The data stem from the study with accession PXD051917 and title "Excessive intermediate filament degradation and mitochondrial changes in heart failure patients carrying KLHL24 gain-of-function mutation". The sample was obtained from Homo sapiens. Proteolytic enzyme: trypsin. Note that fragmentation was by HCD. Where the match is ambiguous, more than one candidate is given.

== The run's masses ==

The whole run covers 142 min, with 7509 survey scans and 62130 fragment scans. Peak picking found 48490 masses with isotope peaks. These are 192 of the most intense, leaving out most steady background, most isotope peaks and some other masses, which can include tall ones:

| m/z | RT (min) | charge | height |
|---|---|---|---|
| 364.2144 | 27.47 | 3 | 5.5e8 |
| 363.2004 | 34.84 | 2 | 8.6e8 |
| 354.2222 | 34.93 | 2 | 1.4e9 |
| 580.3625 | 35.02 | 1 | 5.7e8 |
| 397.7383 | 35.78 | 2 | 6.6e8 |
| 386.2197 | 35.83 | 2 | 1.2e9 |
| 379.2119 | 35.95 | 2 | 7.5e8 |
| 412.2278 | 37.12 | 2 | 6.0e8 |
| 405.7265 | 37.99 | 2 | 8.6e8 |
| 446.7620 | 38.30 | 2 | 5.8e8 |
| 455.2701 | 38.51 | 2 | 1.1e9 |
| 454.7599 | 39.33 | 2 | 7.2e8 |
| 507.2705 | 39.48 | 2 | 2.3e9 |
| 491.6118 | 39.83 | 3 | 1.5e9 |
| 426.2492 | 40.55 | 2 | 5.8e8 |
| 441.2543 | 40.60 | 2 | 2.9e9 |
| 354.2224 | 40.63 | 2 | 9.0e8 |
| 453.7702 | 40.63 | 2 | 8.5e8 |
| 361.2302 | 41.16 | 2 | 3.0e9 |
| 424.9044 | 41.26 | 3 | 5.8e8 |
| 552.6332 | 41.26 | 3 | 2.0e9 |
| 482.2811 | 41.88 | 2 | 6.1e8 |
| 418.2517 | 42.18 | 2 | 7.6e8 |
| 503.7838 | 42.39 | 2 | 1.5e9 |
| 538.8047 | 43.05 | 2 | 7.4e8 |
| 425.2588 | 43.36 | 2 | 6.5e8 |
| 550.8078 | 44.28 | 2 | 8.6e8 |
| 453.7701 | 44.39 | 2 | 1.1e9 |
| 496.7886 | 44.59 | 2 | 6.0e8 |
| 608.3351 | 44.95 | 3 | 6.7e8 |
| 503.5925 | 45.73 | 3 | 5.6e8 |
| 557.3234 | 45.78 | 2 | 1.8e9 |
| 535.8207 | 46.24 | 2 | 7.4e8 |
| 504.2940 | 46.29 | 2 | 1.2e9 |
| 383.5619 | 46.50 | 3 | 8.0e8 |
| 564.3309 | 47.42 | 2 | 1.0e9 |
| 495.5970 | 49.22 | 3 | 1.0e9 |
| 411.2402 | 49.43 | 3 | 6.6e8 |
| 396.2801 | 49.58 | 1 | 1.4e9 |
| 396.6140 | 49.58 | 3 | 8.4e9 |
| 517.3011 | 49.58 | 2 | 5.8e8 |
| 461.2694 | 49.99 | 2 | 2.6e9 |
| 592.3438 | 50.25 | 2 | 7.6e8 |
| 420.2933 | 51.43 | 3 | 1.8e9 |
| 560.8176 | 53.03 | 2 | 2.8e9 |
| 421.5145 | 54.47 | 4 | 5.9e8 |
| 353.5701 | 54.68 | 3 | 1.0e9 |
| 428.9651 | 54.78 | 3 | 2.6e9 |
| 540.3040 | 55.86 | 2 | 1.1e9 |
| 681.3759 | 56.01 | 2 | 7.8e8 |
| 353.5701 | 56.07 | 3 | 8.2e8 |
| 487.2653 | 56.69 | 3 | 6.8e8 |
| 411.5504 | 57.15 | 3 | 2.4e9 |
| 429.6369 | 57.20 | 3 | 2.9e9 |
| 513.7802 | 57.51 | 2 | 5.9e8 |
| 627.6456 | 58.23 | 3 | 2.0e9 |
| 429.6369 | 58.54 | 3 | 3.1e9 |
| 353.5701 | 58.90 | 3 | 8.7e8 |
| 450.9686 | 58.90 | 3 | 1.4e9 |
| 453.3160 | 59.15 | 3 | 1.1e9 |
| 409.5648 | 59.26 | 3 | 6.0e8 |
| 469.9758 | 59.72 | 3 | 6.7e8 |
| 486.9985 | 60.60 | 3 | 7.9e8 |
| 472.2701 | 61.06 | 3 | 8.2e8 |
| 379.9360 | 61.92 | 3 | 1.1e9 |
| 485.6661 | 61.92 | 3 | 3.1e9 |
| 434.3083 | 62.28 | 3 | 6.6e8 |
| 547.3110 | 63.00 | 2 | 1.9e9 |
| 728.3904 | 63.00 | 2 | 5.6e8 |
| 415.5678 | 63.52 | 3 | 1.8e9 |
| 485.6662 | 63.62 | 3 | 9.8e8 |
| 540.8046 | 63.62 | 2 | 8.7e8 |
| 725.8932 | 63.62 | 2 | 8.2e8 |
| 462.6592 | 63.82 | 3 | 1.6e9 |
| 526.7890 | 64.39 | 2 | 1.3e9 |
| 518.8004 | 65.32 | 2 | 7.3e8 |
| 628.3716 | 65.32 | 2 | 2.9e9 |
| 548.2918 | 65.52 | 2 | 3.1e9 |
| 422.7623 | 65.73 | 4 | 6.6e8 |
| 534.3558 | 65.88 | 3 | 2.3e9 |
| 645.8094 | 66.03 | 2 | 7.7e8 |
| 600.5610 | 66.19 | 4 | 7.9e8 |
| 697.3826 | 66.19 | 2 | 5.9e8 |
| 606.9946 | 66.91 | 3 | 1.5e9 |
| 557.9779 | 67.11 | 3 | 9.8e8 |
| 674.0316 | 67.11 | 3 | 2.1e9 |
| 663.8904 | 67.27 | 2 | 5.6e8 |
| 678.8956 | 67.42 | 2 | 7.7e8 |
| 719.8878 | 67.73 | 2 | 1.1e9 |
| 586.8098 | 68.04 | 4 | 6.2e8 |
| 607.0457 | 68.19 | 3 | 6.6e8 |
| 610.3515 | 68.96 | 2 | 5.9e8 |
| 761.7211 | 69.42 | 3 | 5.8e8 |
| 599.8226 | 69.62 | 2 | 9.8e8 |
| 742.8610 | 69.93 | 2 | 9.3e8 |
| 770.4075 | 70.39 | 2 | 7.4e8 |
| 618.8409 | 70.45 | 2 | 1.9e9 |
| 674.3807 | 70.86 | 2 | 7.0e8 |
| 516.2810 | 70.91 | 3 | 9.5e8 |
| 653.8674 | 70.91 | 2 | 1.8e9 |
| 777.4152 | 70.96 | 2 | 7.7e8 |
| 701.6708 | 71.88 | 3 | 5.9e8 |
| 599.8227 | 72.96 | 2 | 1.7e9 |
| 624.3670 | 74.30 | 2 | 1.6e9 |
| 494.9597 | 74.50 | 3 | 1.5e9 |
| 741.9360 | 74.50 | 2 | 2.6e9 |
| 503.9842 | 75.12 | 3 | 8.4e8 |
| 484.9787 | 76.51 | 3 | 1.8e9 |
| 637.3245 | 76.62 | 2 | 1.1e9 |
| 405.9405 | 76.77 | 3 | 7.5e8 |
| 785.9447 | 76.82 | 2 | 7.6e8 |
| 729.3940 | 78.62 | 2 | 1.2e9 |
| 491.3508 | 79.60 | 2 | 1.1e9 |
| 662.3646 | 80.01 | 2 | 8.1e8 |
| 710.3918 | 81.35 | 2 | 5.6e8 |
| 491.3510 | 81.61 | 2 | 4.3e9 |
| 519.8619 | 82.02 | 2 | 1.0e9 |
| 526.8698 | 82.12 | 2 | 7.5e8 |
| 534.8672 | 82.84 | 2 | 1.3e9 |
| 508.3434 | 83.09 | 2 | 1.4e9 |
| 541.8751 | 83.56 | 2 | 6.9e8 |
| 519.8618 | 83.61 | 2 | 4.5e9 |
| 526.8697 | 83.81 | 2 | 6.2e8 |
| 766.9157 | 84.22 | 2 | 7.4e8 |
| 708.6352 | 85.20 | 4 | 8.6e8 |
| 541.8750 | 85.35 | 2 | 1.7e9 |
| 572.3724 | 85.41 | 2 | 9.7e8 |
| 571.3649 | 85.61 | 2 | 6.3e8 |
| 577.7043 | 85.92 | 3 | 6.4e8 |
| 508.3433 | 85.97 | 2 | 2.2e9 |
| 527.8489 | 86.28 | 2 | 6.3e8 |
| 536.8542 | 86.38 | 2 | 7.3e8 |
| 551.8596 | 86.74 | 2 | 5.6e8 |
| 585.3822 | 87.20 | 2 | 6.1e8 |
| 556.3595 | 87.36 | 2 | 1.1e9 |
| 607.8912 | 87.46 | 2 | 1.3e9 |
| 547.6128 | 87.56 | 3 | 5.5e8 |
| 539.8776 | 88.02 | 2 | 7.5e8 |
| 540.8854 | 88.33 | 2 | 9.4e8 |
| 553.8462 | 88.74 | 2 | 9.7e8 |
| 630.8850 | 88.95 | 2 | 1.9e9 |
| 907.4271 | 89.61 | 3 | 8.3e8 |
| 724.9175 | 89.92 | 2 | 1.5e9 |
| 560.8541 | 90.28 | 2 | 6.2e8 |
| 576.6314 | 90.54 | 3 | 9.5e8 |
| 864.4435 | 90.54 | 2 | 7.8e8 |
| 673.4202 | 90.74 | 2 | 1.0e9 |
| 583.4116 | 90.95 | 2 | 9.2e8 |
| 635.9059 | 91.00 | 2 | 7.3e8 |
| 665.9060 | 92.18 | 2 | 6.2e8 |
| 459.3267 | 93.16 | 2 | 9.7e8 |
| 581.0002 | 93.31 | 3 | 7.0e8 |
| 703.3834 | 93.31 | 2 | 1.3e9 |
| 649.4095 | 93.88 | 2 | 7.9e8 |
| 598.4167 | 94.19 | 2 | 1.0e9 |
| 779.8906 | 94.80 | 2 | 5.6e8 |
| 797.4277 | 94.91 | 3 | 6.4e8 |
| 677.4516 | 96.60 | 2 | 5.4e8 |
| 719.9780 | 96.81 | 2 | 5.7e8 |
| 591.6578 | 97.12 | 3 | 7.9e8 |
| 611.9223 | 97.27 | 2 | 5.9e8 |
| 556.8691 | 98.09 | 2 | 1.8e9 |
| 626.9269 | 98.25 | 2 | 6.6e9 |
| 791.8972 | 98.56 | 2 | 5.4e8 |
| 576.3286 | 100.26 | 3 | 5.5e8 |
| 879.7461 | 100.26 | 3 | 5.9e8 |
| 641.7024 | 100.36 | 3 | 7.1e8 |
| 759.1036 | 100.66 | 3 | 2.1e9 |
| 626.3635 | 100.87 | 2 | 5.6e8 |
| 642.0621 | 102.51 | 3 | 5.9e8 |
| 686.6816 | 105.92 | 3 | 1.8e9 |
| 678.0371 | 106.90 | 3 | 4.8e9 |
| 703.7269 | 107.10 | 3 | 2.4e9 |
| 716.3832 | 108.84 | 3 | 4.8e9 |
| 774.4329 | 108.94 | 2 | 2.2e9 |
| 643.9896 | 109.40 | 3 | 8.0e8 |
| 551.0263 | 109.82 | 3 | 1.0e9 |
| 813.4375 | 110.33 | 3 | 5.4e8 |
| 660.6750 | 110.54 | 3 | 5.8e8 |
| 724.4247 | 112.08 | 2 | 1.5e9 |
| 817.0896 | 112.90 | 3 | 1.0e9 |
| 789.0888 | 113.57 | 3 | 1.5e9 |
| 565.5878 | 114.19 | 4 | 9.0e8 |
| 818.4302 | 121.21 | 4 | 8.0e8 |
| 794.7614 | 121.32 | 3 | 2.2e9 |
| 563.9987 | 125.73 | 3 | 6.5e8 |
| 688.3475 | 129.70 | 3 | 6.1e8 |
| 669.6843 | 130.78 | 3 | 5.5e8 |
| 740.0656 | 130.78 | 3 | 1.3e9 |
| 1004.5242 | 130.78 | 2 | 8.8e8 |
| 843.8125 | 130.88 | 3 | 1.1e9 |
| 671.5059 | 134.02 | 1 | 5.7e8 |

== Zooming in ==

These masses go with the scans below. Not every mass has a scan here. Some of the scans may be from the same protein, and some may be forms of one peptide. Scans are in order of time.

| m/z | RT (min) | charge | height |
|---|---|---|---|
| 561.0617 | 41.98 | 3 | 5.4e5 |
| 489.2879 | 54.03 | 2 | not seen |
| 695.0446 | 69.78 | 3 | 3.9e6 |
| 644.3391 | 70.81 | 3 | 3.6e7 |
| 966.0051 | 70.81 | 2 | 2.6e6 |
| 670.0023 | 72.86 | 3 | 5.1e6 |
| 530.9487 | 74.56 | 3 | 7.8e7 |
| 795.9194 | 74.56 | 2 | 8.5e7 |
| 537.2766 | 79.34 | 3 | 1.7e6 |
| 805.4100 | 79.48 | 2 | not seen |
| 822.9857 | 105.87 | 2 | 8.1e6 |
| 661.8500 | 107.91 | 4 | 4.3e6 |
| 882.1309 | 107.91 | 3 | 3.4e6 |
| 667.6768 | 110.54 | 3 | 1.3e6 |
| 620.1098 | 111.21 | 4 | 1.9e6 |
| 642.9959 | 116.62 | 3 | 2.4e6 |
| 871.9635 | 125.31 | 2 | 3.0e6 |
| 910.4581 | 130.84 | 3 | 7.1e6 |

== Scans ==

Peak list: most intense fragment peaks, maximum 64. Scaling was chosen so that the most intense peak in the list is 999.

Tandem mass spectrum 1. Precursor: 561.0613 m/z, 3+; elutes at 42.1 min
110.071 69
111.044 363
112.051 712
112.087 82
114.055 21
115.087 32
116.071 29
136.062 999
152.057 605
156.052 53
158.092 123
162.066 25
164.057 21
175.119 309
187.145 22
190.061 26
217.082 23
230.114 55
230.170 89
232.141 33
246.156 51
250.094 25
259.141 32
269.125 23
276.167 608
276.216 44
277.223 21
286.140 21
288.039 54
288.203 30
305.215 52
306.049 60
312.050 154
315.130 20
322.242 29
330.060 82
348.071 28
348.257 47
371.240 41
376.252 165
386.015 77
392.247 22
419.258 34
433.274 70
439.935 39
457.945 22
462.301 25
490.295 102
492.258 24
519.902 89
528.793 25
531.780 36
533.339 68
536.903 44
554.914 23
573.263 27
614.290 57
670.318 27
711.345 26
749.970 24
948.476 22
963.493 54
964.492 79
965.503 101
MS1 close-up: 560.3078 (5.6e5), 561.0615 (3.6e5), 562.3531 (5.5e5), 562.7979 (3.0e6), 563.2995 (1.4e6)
Best match: unknown

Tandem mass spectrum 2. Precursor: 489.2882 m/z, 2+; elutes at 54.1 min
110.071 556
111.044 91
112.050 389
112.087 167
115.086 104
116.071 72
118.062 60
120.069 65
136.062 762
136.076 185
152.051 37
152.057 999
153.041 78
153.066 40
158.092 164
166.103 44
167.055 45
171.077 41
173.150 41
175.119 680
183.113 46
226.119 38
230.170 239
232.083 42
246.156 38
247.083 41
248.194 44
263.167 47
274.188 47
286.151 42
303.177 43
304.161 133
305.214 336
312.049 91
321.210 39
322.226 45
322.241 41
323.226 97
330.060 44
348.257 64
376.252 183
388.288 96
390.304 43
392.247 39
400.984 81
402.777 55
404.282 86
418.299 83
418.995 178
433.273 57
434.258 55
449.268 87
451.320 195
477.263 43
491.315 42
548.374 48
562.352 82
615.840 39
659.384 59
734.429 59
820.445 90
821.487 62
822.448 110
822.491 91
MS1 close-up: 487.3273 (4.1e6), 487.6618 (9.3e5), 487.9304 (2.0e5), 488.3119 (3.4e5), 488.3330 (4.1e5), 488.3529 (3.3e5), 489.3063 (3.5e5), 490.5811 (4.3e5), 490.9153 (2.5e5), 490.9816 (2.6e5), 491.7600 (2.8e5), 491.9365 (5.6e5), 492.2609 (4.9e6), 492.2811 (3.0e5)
Best match: none found

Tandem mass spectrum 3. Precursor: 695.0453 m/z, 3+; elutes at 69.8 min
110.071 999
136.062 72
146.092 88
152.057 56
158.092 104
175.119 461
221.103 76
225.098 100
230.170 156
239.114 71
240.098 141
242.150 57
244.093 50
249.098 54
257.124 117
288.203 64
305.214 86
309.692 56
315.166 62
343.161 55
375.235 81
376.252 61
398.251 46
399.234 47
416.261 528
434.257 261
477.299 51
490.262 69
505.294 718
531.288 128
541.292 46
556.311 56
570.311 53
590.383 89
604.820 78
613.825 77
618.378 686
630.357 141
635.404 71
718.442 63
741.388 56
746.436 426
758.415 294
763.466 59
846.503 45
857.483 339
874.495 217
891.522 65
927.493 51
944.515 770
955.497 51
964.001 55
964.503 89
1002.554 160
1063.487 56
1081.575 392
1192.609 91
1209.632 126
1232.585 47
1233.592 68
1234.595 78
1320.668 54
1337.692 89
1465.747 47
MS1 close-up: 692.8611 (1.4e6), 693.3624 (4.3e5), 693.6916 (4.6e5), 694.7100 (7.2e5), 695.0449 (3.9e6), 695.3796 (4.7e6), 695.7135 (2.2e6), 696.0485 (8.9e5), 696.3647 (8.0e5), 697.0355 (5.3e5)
Best match: [TMTpro]-EALQQQHSVQVDQLR (0.99)
Protein: NF-kappa-B essential modulator (IKBKG, Q9Y6K9)
Ion assignments: 110.071 is immonium H, 158.092 is y1-17, 175.119 is y1, 225.098 is int HS, 242.150 is int LQ, 244.093 is int DQ, 257.124 is int QQ, 288.203 is y2, 305.214 is tag ion, 315.166 is int SVQ, 343.161 is int QVD, 398.251 is y3-18, 399.234 is y3-17, 416.261 is y3, 434.257 is b1, 477.299 is a2, 505.294 is b2, 531.288 is y4, 541.292 is y9^2, 570.311 is b7^2, 590.383 is a3, 604.820 is b8-18^2, 613.825 is b8^2, 618.378 is b3, 630.357 is y5, 718.442 is a4, 741.388 is y6-17, 746.436 is b4, 758.415 is y6, 846.503 is a5, 857.483 is y7, 874.495 is b5, 927.493 is y8-17, 944.515 is y8, 1002.554 is b6, 1081.575 is y9, 1192.609 is y10-17, 1209.632 is y10, 1320.668 is y11-17, 1337.692 is y11, 1465.747 is y12

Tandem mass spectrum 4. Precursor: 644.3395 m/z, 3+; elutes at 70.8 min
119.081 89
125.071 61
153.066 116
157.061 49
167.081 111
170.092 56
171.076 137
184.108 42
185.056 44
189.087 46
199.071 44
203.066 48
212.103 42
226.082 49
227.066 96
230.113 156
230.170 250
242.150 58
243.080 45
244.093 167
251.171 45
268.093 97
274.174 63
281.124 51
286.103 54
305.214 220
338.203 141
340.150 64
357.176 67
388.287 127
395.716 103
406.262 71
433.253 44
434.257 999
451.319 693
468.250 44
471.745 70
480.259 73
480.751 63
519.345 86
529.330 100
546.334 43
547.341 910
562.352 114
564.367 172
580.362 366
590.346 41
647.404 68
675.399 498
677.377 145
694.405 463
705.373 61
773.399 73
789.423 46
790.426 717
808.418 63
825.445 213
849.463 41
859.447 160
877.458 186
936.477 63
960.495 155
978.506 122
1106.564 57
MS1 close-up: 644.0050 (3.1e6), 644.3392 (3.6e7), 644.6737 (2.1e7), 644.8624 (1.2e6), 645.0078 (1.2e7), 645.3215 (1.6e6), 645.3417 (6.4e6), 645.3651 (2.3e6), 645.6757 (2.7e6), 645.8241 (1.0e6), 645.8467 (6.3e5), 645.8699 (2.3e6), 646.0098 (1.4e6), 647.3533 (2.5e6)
Best match: [TMTpro]-ELQDSTQMNEK[TMTpro] (0.99)
Protein: Cullin-2 (CUL2, Q13617)
Ion assignments: 171.076 is int ST-18, 185.056 is int DS-18, 189.087 is int ST, 203.066 is int DS, 212.103 is int TQ-18, 230.113 is int TQ, 242.150 is int LQ, 244.093 is int QD, 305.214 is tag ion, 357.176 is int LQD, 406.262 is a1, 434.257 is b1, 451.319 is y1, 468.250 is y5-18^2, 519.345 is a2, 529.330 is b2-18, 547.341 is b2, 562.352 is y2-18, 580.362 is y2, 647.404 is a3, 675.399 is b3, 677.377 is y3-17, 694.405 is y3, 773.399 is b4-17, 790.426 is b4, 808.418 is y4-17, 825.445 is y4, 849.463 is a5, 859.447 is b5-18, 877.458 is b5, 936.477 is y5-17, 960.495 is b6-18, 978.506 is b6, 1106.564 is b7

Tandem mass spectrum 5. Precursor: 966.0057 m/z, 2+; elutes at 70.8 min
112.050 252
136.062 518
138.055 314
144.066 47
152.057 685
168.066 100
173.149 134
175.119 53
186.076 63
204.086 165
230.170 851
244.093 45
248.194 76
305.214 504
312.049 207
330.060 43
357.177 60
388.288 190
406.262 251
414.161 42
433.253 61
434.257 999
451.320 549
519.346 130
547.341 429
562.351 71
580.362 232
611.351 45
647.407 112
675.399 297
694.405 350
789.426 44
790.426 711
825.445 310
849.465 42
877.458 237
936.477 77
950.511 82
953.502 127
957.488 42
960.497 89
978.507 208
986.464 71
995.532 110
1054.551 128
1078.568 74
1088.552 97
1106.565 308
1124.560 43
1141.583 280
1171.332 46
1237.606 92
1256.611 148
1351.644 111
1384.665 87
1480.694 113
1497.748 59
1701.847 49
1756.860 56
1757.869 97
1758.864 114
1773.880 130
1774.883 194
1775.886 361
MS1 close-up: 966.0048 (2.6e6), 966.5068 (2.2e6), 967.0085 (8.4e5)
The same neutral mass as scan 4, at another charge and at about the same time. Recurring here: scan 4's b4, b5, b6, b7, y1, y2, y3 and y4.
Best match: [TMTpro]-ELQDSTQMNEK[TMTpro] (0.99)
Protein: Cullin-2 (CUL2, Q13617)
Ion assignments: 244.093 is int QD, 305.214 is tag ion, 357.177 is int LQD, 406.262 is a1, 434.257 is b1, 451.320 is y1, 519.346 is a2, 547.341 is b2, 562.351 is y2-18, 580.362 is y2, 647.407 is a3, 675.399 is b3, 694.405 is y3, 790.426 is b4, 825.445 is y4, 849.465 is a5, 877.458 is b5, 936.477 is y5-17, 950.511 is a6, 953.502 is y5, 957.488 is precursor-17^2, 960.497 is b6-18, 978.507 is b6, 1054.551 is y6, 1078.568 is a7, 1088.552 is b7-18, 1106.565 is b7, 1124.560 is y7-17, 1141.583 is y7, 1237.606 is b8, 1256.611 is y8, 1351.644 is b9, 1384.665 is y9, 1480.694 is b10, 1497.748 is y10

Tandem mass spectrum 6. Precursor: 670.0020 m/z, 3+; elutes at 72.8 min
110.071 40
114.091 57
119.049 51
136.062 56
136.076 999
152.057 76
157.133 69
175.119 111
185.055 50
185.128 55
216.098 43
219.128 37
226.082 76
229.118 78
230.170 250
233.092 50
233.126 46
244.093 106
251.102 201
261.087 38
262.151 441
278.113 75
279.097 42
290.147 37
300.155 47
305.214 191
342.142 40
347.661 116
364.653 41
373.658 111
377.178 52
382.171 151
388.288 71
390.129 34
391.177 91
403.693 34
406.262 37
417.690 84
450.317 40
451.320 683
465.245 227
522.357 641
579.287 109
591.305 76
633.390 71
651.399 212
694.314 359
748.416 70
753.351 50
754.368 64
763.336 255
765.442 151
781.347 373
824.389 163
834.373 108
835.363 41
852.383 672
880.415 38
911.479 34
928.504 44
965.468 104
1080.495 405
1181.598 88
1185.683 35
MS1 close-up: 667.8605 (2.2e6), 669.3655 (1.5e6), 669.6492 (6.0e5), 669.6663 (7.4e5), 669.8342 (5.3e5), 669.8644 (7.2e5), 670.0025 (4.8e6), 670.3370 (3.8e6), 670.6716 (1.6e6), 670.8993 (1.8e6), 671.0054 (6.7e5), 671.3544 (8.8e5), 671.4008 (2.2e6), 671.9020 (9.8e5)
Best match: [TMTpro]-C[Carbamidomethyl]NDSALDYNEAK[TMTpro] (0.99)
Protein: Sarcoplasmic/endoplasmic reticulum calcium ATPase 2 (ATP2A2, P16615) (or a close relative)
Ion assignments: 136.076 is immonium Y, 157.133 is int AL-28, 185.128 is int AL, 216.098 is int NE-28, 226.082 is int NE-18, 229.118 is int LD, 244.093 is int NE, 251.102 is int DY-28, 278.113 is int YN, 279.097 is int DY, 300.155 is int ALD, 305.214 is tag ion, 451.320 is y1, 465.245 is b1, 522.357 is y2, 579.287 is b2, 633.390 is y3-18, 651.399 is y3, 694.314 is b3, 748.416 is y4-17, 753.351 is a4, 763.336 is b4-18, 765.442 is y4, 781.347 is b4, 824.389 is a5, 834.373 is b5-18, 835.363 is b5-17, 852.383 is b5, 911.479 is y5-17, 928.504 is y5, 965.468 is b6, 1080.495 is b7

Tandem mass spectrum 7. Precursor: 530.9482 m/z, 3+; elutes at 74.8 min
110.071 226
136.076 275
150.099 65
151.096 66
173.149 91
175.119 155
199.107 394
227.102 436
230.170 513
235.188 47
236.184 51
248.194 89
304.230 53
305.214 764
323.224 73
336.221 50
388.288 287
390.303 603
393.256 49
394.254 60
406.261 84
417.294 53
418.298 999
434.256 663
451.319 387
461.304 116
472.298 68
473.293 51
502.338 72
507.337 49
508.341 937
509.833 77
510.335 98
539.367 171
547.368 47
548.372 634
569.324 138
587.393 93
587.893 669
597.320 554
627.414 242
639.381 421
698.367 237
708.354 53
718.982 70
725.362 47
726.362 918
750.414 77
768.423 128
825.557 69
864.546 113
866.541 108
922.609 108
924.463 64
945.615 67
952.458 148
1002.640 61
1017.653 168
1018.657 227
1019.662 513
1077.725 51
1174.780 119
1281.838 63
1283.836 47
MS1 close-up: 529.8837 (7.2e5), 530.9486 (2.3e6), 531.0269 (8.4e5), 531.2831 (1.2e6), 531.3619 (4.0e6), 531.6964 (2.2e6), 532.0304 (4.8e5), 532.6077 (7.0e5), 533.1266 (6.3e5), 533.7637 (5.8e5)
Best match: [TMTpro]-EYEPEMGK[TMTpro] (0.99)
Protein: Sarcoplasmic/endoplasmic reticulum calcium ATPase 2 (ATP2A2, P16615) (or a close relative)
Ion assignments: 136.076 is immonium Y, 305.214 is tag ion, 406.261 is a1, 434.256 is b1, 451.319 is y1, 508.341 is y2, 569.324 is a2, 597.320 is b2, 639.381 is y3, 698.367 is a3, 708.354 is b3-18, 726.362 is b3, 750.414 is y4-18, 768.423 is y4, 924.463 is a5, 952.458 is b5

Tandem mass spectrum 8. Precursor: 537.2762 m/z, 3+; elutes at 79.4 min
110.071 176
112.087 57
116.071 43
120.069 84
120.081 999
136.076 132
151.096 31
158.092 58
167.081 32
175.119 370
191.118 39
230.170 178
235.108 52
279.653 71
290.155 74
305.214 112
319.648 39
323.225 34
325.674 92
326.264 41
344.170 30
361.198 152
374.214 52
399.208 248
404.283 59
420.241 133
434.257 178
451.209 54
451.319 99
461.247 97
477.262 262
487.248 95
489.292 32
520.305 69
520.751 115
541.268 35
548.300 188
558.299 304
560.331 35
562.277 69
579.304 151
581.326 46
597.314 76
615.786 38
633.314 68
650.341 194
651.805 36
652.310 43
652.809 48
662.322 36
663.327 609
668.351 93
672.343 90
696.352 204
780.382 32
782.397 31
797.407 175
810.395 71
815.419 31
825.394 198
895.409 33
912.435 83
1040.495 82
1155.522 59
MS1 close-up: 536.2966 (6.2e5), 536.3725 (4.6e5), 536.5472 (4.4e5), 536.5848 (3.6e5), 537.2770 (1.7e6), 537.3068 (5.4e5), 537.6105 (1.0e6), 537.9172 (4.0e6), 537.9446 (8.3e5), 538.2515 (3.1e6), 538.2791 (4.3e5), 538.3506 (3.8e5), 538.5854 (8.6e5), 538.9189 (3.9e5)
Best match: [TMTpro]-EFDELNPSAQR (0.99)
Protein: Sarcoplasmic/endoplasmic reticulum calcium ATPase 2 (ATP2A2, P16615)
Ion assignments: 112.087 is immonium R-17, 120.081 is immonium F, 158.092 is y1-17, 175.119 is y1, 279.653 is y5^2, 305.214 is tag ion, 374.214 is y3, 434.257 is b1, 461.247 is y4, 541.268 is y5-17, 558.299 is y5, 581.326 is b2, 668.351 is a3, 672.343 is y6, 696.352 is b3, 825.394 is b4

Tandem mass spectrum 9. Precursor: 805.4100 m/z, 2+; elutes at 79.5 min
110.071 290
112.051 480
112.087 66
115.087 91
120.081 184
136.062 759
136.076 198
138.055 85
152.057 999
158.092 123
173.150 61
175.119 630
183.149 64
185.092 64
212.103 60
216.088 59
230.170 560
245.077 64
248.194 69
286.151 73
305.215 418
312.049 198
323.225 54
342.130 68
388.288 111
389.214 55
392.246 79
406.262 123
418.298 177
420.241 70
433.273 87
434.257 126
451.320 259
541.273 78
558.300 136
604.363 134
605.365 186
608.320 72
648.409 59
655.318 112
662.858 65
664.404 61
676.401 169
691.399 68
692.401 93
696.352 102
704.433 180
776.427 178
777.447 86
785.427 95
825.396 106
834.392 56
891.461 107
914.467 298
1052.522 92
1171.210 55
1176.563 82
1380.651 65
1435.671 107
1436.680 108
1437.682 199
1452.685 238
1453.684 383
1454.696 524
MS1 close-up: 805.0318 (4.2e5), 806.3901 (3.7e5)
The same neutral mass as scan 8, at another charge and at about the same time. Recurring here: scan 8's b1, b3, b4, y1 and y5.
Best match: [TMTpro]-EFDELNPSAQR (0.99)
Protein: Sarcoplasmic/endoplasmic reticulum calcium ATPase 2 (ATP2A2, P16615)
Ion assignments: 112.087 is immonium R-17, 120.081 is immonium F, 158.092 is y1-17, 175.119 is y1, 286.151 is y2-17, 305.215 is tag ion, 406.262 is a1, 434.257 is b1, 541.273 is y5-17, 558.300 is y5, 655.318 is y6-17, 696.352 is b3, 785.427 is y7, 825.396 is b4, 914.467 is y8, 1052.522 is b6, 1176.563 is y10

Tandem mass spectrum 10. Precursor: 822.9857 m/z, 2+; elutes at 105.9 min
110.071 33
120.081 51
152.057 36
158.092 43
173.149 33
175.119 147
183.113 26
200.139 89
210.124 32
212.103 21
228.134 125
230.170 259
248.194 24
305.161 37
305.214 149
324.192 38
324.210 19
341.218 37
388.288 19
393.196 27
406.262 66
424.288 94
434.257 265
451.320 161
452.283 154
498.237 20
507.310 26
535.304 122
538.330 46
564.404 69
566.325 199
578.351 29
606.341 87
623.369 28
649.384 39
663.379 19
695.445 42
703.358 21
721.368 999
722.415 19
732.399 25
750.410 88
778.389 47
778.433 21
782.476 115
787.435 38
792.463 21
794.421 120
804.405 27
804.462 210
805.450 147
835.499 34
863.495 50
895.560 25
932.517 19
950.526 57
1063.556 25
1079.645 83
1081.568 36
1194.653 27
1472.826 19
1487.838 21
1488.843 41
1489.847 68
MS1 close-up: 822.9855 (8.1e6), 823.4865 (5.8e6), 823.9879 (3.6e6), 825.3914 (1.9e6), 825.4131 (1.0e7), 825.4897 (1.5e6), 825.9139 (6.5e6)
Best match: [TMTpro]-FNPSISMIK[TMTpro] (0.99)
Protein: Cullin-2 (CUL2, Q13617)
Ion assignments: 120.081 is immonium F, 305.214 is tag ion, 424.288 is a1, 451.320 is y1, 452.283 is b1, 538.330 is a2, 564.404 is y2, 566.325 is b2, 663.379 is b3, 695.445 is y3, 722.415 is a4, 732.399 is b4-18, 750.410 is b4, 782.476 is y4, 835.499 is a5, 863.495 is b5, 895.560 is y5, 932.517 is b6-18, 950.526 is b6, 1063.556 is b7-18, 1079.645 is y7, 1081.568 is b7, 1194.653 is b8

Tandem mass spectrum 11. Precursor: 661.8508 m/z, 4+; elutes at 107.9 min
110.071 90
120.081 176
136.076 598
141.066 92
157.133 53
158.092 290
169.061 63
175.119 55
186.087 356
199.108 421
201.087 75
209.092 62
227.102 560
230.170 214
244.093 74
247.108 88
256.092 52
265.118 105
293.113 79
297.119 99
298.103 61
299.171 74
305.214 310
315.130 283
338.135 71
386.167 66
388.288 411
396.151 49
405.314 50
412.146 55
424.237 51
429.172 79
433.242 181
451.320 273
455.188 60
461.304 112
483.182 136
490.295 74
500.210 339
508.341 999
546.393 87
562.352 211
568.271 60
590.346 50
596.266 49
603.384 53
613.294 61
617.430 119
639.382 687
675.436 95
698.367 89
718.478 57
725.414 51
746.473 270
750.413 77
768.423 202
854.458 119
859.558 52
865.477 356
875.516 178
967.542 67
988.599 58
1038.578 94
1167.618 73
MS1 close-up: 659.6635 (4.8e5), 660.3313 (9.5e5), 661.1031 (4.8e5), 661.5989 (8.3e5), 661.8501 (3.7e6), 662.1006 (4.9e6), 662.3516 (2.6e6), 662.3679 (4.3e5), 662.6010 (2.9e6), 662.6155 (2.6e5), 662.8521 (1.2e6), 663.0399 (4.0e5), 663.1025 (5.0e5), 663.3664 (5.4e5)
Against scan 7, the neutral mass is about 1053.55 Da heavier. Shared peaks include scan 7's y1, y2, y3 and y4.
Best match: NAENAIEALK[TMTpro]EYEPEMGK[TMTpro] (0.99)
Protein: Sarcoplasmic/endoplasmic reticulum calcium ATPase 2 (ATP2A2, P16615) (or a close relative)
Ion assignments: 136.076 is immonium Y, 158.092 is a2, 169.061 is b2-17, 186.087 is b2, 199.108 is int EP-28, 201.087 is int AE, 209.092 is int EP-18, 227.102 is int EP, 244.093 is int EN, 265.118 is int EY-28, 293.113 is int EY, 297.119 is b3-18, 298.103 is b3-17, 299.171 is int NAI, 305.214 is tag ion, 315.130 is b3, 386.167 is int AENA, 412.146 is b4-17, 424.237 is y5-18^2, 429.172 is b4, 433.242 is y5^2, 451.320 is y1, 483.182 is b5-17, 500.210 is b5, 508.341 is y2, 546.393 is int LK[TMTpro], 562.352 is int K[TMTpro]E, 596.266 is b6-17, 613.294 is b6, 617.430 is int ALK[TMTpro], 639.382 is y3, 675.436 is int LK[TMTpro]E, 725.414 is int K[TMTpro]EY, 746.473 is int EALK[TMTpro], 750.413 is y4-18, 768.423 is y4, 854.458 is int K[TMTpro]EYE, 865.477 is y5

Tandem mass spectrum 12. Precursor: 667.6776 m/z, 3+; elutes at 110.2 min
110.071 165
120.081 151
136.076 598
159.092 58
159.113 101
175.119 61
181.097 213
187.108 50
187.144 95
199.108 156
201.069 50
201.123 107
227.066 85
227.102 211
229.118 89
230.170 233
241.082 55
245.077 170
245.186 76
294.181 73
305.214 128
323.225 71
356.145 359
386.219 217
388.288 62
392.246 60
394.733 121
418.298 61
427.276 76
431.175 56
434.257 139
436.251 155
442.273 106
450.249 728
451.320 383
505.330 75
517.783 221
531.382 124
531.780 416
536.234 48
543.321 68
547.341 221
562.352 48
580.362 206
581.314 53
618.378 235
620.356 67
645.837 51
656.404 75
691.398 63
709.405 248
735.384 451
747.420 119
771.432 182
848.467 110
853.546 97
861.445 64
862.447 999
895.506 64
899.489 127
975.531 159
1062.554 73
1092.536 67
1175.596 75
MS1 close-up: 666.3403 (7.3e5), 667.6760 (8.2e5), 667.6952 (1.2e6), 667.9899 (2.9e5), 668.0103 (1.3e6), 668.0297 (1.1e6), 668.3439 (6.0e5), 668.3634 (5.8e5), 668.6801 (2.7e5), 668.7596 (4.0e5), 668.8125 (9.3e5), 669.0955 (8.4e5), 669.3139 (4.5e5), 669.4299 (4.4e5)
Best match: [TMTpro]-HTLDQYVESDYTLL (0.99)
Protein: Rho GTPase-activating protein 1 (ARHGAP1, Q07960)
Ion assignments: 110.071 is immonium H, 136.076 is immonium Y, 245.186 is y2, 305.214 is tag ion, 386.219 is b4^2, 431.175 is int VESD, 442.273 is b1, 450.249 is b5^2, 531.780 is b6^2, 543.321 is b2, 581.314 is b7^2, 645.837 is b8^2, 656.404 is b3, 771.432 is b4, 899.489 is b5, 1062.554 is b6

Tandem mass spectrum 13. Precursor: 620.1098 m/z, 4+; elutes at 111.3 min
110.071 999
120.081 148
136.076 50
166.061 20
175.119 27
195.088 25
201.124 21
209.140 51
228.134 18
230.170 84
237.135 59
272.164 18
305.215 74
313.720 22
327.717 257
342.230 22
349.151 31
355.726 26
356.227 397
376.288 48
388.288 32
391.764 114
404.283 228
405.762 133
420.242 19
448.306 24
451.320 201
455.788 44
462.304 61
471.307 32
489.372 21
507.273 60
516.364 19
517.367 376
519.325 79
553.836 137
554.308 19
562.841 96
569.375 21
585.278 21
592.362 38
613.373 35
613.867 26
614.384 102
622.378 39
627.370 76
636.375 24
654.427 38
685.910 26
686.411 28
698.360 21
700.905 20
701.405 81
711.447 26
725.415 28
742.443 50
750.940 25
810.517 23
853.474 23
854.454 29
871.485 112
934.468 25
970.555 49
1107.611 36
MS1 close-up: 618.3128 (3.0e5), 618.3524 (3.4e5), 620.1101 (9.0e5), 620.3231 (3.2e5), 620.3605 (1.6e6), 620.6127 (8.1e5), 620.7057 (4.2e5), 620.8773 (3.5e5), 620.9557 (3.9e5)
Best match: [TMTpro]-VIHGVINSFVHVEQYK[TMTpro] (0.99)
Protein: Cullin-2 (CUL2, Q13617)
Ion assignments: 110.071 is immonium H, 120.081 is immonium F, 136.076 is immonium Y, 195.088 is int HG, 209.140 is int VH-28, 228.134 is int IN, 237.135 is int VH, 305.215 is tag ion, 327.717 is b3^2, 349.151 is int NSF, 356.227 is b4^2, 376.288 is a1, 404.283 is b1, 405.762 is b5^2, 451.320 is y1, 462.304 is b6^2, 489.372 is a2, 517.367 is b2, 519.325 is b7^2, 553.836 is b8-18^2, 554.308 is y6^2, 562.841 is b8^2, 614.384 is y2, 627.370 is b9-18^2, 636.375 is b9^2, 654.427 is b3, 685.910 is b10^2, 686.411 is b10^2 isotope, 711.447 is b4, 725.415 is y3-17, 742.443 is y3, 810.517 is b5, 853.474 is y4-18, 854.454 is y4-17, 871.485 is y4, 970.555 is y5, 1107.611 is y6

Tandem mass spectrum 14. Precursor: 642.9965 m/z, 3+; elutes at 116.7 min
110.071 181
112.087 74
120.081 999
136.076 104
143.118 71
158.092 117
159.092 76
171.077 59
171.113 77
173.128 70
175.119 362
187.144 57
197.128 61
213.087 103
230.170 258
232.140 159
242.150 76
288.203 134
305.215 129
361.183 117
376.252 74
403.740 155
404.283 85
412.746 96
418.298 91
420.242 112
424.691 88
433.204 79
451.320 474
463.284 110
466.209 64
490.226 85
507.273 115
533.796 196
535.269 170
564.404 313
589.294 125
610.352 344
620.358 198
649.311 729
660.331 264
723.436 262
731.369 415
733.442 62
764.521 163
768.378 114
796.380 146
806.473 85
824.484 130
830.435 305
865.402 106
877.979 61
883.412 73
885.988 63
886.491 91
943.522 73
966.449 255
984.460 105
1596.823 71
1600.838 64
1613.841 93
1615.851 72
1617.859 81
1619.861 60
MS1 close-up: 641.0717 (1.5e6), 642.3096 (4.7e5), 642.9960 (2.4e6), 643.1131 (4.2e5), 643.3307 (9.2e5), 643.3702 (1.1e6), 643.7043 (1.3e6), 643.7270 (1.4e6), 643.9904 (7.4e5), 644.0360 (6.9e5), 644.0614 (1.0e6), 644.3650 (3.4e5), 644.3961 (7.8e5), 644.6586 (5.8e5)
Best match: [TMTpro]-DDNFSTIVAAVEEGR (0.99)
Protein: Sarcoplasmic/endoplasmic reticulum calcium ATPase 2 (ATP2A2, P16615) (or a close relative)
Ion assignments: 112.087 is immonium R-17, 120.081 is immonium F, 143.118 is int VA-28, 158.092 is y1-17, 171.113 is int VA, 175.119 is y1, 232.140 is y2, 242.150 is int VAA, 305.215 is tag ion, 361.183 is y3, 420.242 is b1, 490.226 is y4, 507.273 is a2, 535.269 is b2, 589.294 is y5, 649.311 is b3, 660.331 is y6, 731.369 is y7, 796.380 is b4, 830.435 is y8, 865.402 is b5-18, 883.412 is b5, 943.522 is y9, 966.449 is b6-18, 984.460 is b6

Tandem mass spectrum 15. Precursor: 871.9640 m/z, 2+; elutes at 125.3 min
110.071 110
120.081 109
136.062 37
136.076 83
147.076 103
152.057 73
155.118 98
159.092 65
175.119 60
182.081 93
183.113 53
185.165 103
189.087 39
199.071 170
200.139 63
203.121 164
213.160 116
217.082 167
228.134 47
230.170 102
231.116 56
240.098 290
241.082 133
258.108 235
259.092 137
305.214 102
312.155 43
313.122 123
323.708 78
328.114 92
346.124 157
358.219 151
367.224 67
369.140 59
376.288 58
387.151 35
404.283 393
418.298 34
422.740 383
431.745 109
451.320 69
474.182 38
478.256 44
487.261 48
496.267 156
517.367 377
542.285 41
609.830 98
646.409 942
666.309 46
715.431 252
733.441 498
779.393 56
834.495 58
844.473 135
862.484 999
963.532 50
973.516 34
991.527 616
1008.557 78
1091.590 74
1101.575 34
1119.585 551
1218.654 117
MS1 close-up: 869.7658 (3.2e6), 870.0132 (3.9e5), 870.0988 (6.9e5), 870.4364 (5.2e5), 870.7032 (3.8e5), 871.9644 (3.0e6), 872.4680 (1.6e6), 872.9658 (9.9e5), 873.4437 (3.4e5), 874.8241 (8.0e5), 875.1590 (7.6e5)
Best match: [TMTpro]-VLESEEQVLVMY (0.99)
Protein: Cullin-2 (CUL2, Q13617)
Ion assignments: 136.076 is immonium Y, 182.081 is y1, 185.165 is int VL-28, 189.087 is int ES-28, 199.071 is int ES-18, 200.139 is int QV-28, 203.121 is int VM-28, 213.160 is int VL, 217.082 is int ES, 228.134 is int QV, 231.116 is int VM, 240.098 is int EQ-18, 241.082 is int EE-18, 258.108 is int EQ, 259.092 is int EE, 305.214 is tag ion, 313.122 is y2, 328.114 is int ESE-18, 346.124 is int ESE, 369.140 is int EEQ-18, 376.288 is a1, 387.151 is int EEQ, 404.283 is b1, 474.182 is int SEEQ, 517.367 is b2, 646.409 is b3, 715.431 is b4-18, 733.441 is b4, 834.495 is a5, 844.473 is b5-18, 862.484 is b5, 963.532 is a6, 973.516 is b6-18, 991.527 is b6, 1091.590 is a7, 1101.575 is b7-18, 1119.585 is b7, 1218.654 is b8

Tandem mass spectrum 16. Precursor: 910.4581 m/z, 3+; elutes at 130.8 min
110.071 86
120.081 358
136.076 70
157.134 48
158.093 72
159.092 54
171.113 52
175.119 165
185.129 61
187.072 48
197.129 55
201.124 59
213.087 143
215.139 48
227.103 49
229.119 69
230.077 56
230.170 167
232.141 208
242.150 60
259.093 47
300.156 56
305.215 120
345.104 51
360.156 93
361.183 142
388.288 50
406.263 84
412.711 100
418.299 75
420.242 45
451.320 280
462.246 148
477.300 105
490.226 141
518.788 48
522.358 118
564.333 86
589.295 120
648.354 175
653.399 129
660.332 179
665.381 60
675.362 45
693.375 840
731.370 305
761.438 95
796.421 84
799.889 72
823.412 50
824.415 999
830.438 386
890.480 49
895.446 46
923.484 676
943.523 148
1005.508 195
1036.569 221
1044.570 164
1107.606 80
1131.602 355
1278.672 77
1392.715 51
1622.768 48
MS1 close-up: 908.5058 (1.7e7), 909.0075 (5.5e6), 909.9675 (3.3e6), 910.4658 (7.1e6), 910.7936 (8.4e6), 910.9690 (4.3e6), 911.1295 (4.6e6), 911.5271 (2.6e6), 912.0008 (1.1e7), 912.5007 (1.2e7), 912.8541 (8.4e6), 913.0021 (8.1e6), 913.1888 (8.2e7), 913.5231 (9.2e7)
Compared with scan 14, this peptide measures about 802.38 Da heavier. Recurring here: scan 14's y2, y3, y4, y5, y6, y7, y8 and y9.
Best match: [TMTpro]-TASEMVLADDNFSTIVAAVEEGR (0.99)
Protein: Sarcoplasmic/endoplasmic reticulum calcium ATPase 2 (ATP2A2, P16615) (or a close relative)
Ion assignments: 120.081 is immonium F, 157.134 is int LA-28, 158.093 is y1-17, 171.113 is int VA, 175.119 is y1, 185.129 is int LA, 187.072 is int AD, 197.129 is int TI-18, 201.124 is int VE-28, 215.139 is int TI, 229.119 is int VE, 230.077 is int DN, 232.141 is y2, 242.150 is int VAA, 259.093 is int EE, 300.156 is int LAD, 305.215 is tag ion, 345.104 is int DDN, 361.183 is y3, 406.263 is b1, 477.300 is b2, 490.226 is y4, 564.333 is b3, 589.295 is y5, 660.332 is y6, 665.381 is a4, 675.362 is b4-18, 693.375 is b4, 731.370 is y7, 796.421 is a5, 824.415 is b5, 830.438 is y8, 923.484 is b6, 943.523 is y9, 1036.569 is b7, 1044.570 is y10, 1107.606 is b8, 1131.602 is y11, 1278.672 is y12, 1392.715 is y13, 1622.768 is y15

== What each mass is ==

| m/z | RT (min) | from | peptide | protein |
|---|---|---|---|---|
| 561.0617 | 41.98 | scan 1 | unlabelled | - |
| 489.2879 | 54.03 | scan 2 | unlabelled | - |
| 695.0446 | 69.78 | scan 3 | [TMTpro]-EALQQQHSVQVDQLR | IKBKG |
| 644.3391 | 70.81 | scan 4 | [TMTpro]-ELQDSTQMNEK[TMTpro] | CUL2 |
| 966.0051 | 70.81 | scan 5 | [TMTpro]-ELQDSTQMNEK[TMTpro] | CUL2 |
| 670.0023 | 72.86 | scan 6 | [TMTpro]-C[Carbamidomethyl]NDSALDYNEAK[TMTpro] | ATP2A2 (or a close relative) |
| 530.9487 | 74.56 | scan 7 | [TMTpro]-EYEPEMGK[TMTpro] | ATP2A2 (or a close relative) |
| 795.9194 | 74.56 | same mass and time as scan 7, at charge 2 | [TMTpro]-EYEPEMGK[TMTpro] | ATP2A2 (or a close relative) |
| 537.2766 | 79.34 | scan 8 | [TMTpro]-EFDELNPSAQR | ATP2A2 |
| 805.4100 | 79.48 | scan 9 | [TMTpro]-EFDELNPSAQR | ATP2A2 |
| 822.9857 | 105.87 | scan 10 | [TMTpro]-FNPSISMIK[TMTpro] | CUL2 |
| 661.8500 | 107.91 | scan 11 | NAENAIEALK[TMTpro]EYEPEMGK[TMTpro] | ATP2A2 (or a close relative) |
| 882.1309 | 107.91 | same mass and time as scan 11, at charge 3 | NAENAIEALK[TMTpro]EYEPEMGK[TMTpro] | ATP2A2 (or a close relative) |
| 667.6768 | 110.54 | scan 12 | [TMTpro]-HTLDQYVESDYTLL | ARHGAP1 |
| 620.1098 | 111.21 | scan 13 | [TMTpro]-VIHGVINSFVHVEQYK[TMTpro] | CUL2 |
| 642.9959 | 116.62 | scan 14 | [TMTpro]-DDNFSTIVAAVEEGR | ATP2A2 (or a close relative) |
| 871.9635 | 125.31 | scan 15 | [TMTpro]-VLESEEQVLVMY | CUL2 |
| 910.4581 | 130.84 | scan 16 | [TMTpro]-TASEMVLADDNFSTIVAAVEEGR | ATP2A2 (or a close relative) |

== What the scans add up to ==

- Scans 4, 5, 10, 13 and 15: 4 peptides of Cullin-2 (CUL2, Q13617). These scans cover residues 76-87, 180-195, 598-608 and 711-719 of its 745 residues.
- Scans 6, 7, 8, 9, 11, 14 and 16: 6 peptides of Sarcoplasmic/endoplasmic reticulum calcium ATPase 2 (ATP2A2, P16615). These scans cover residues 111-128, 420-431, 656-666 and 728-750 of its 1042 residues. 5 of the peptides could also come from a close relative.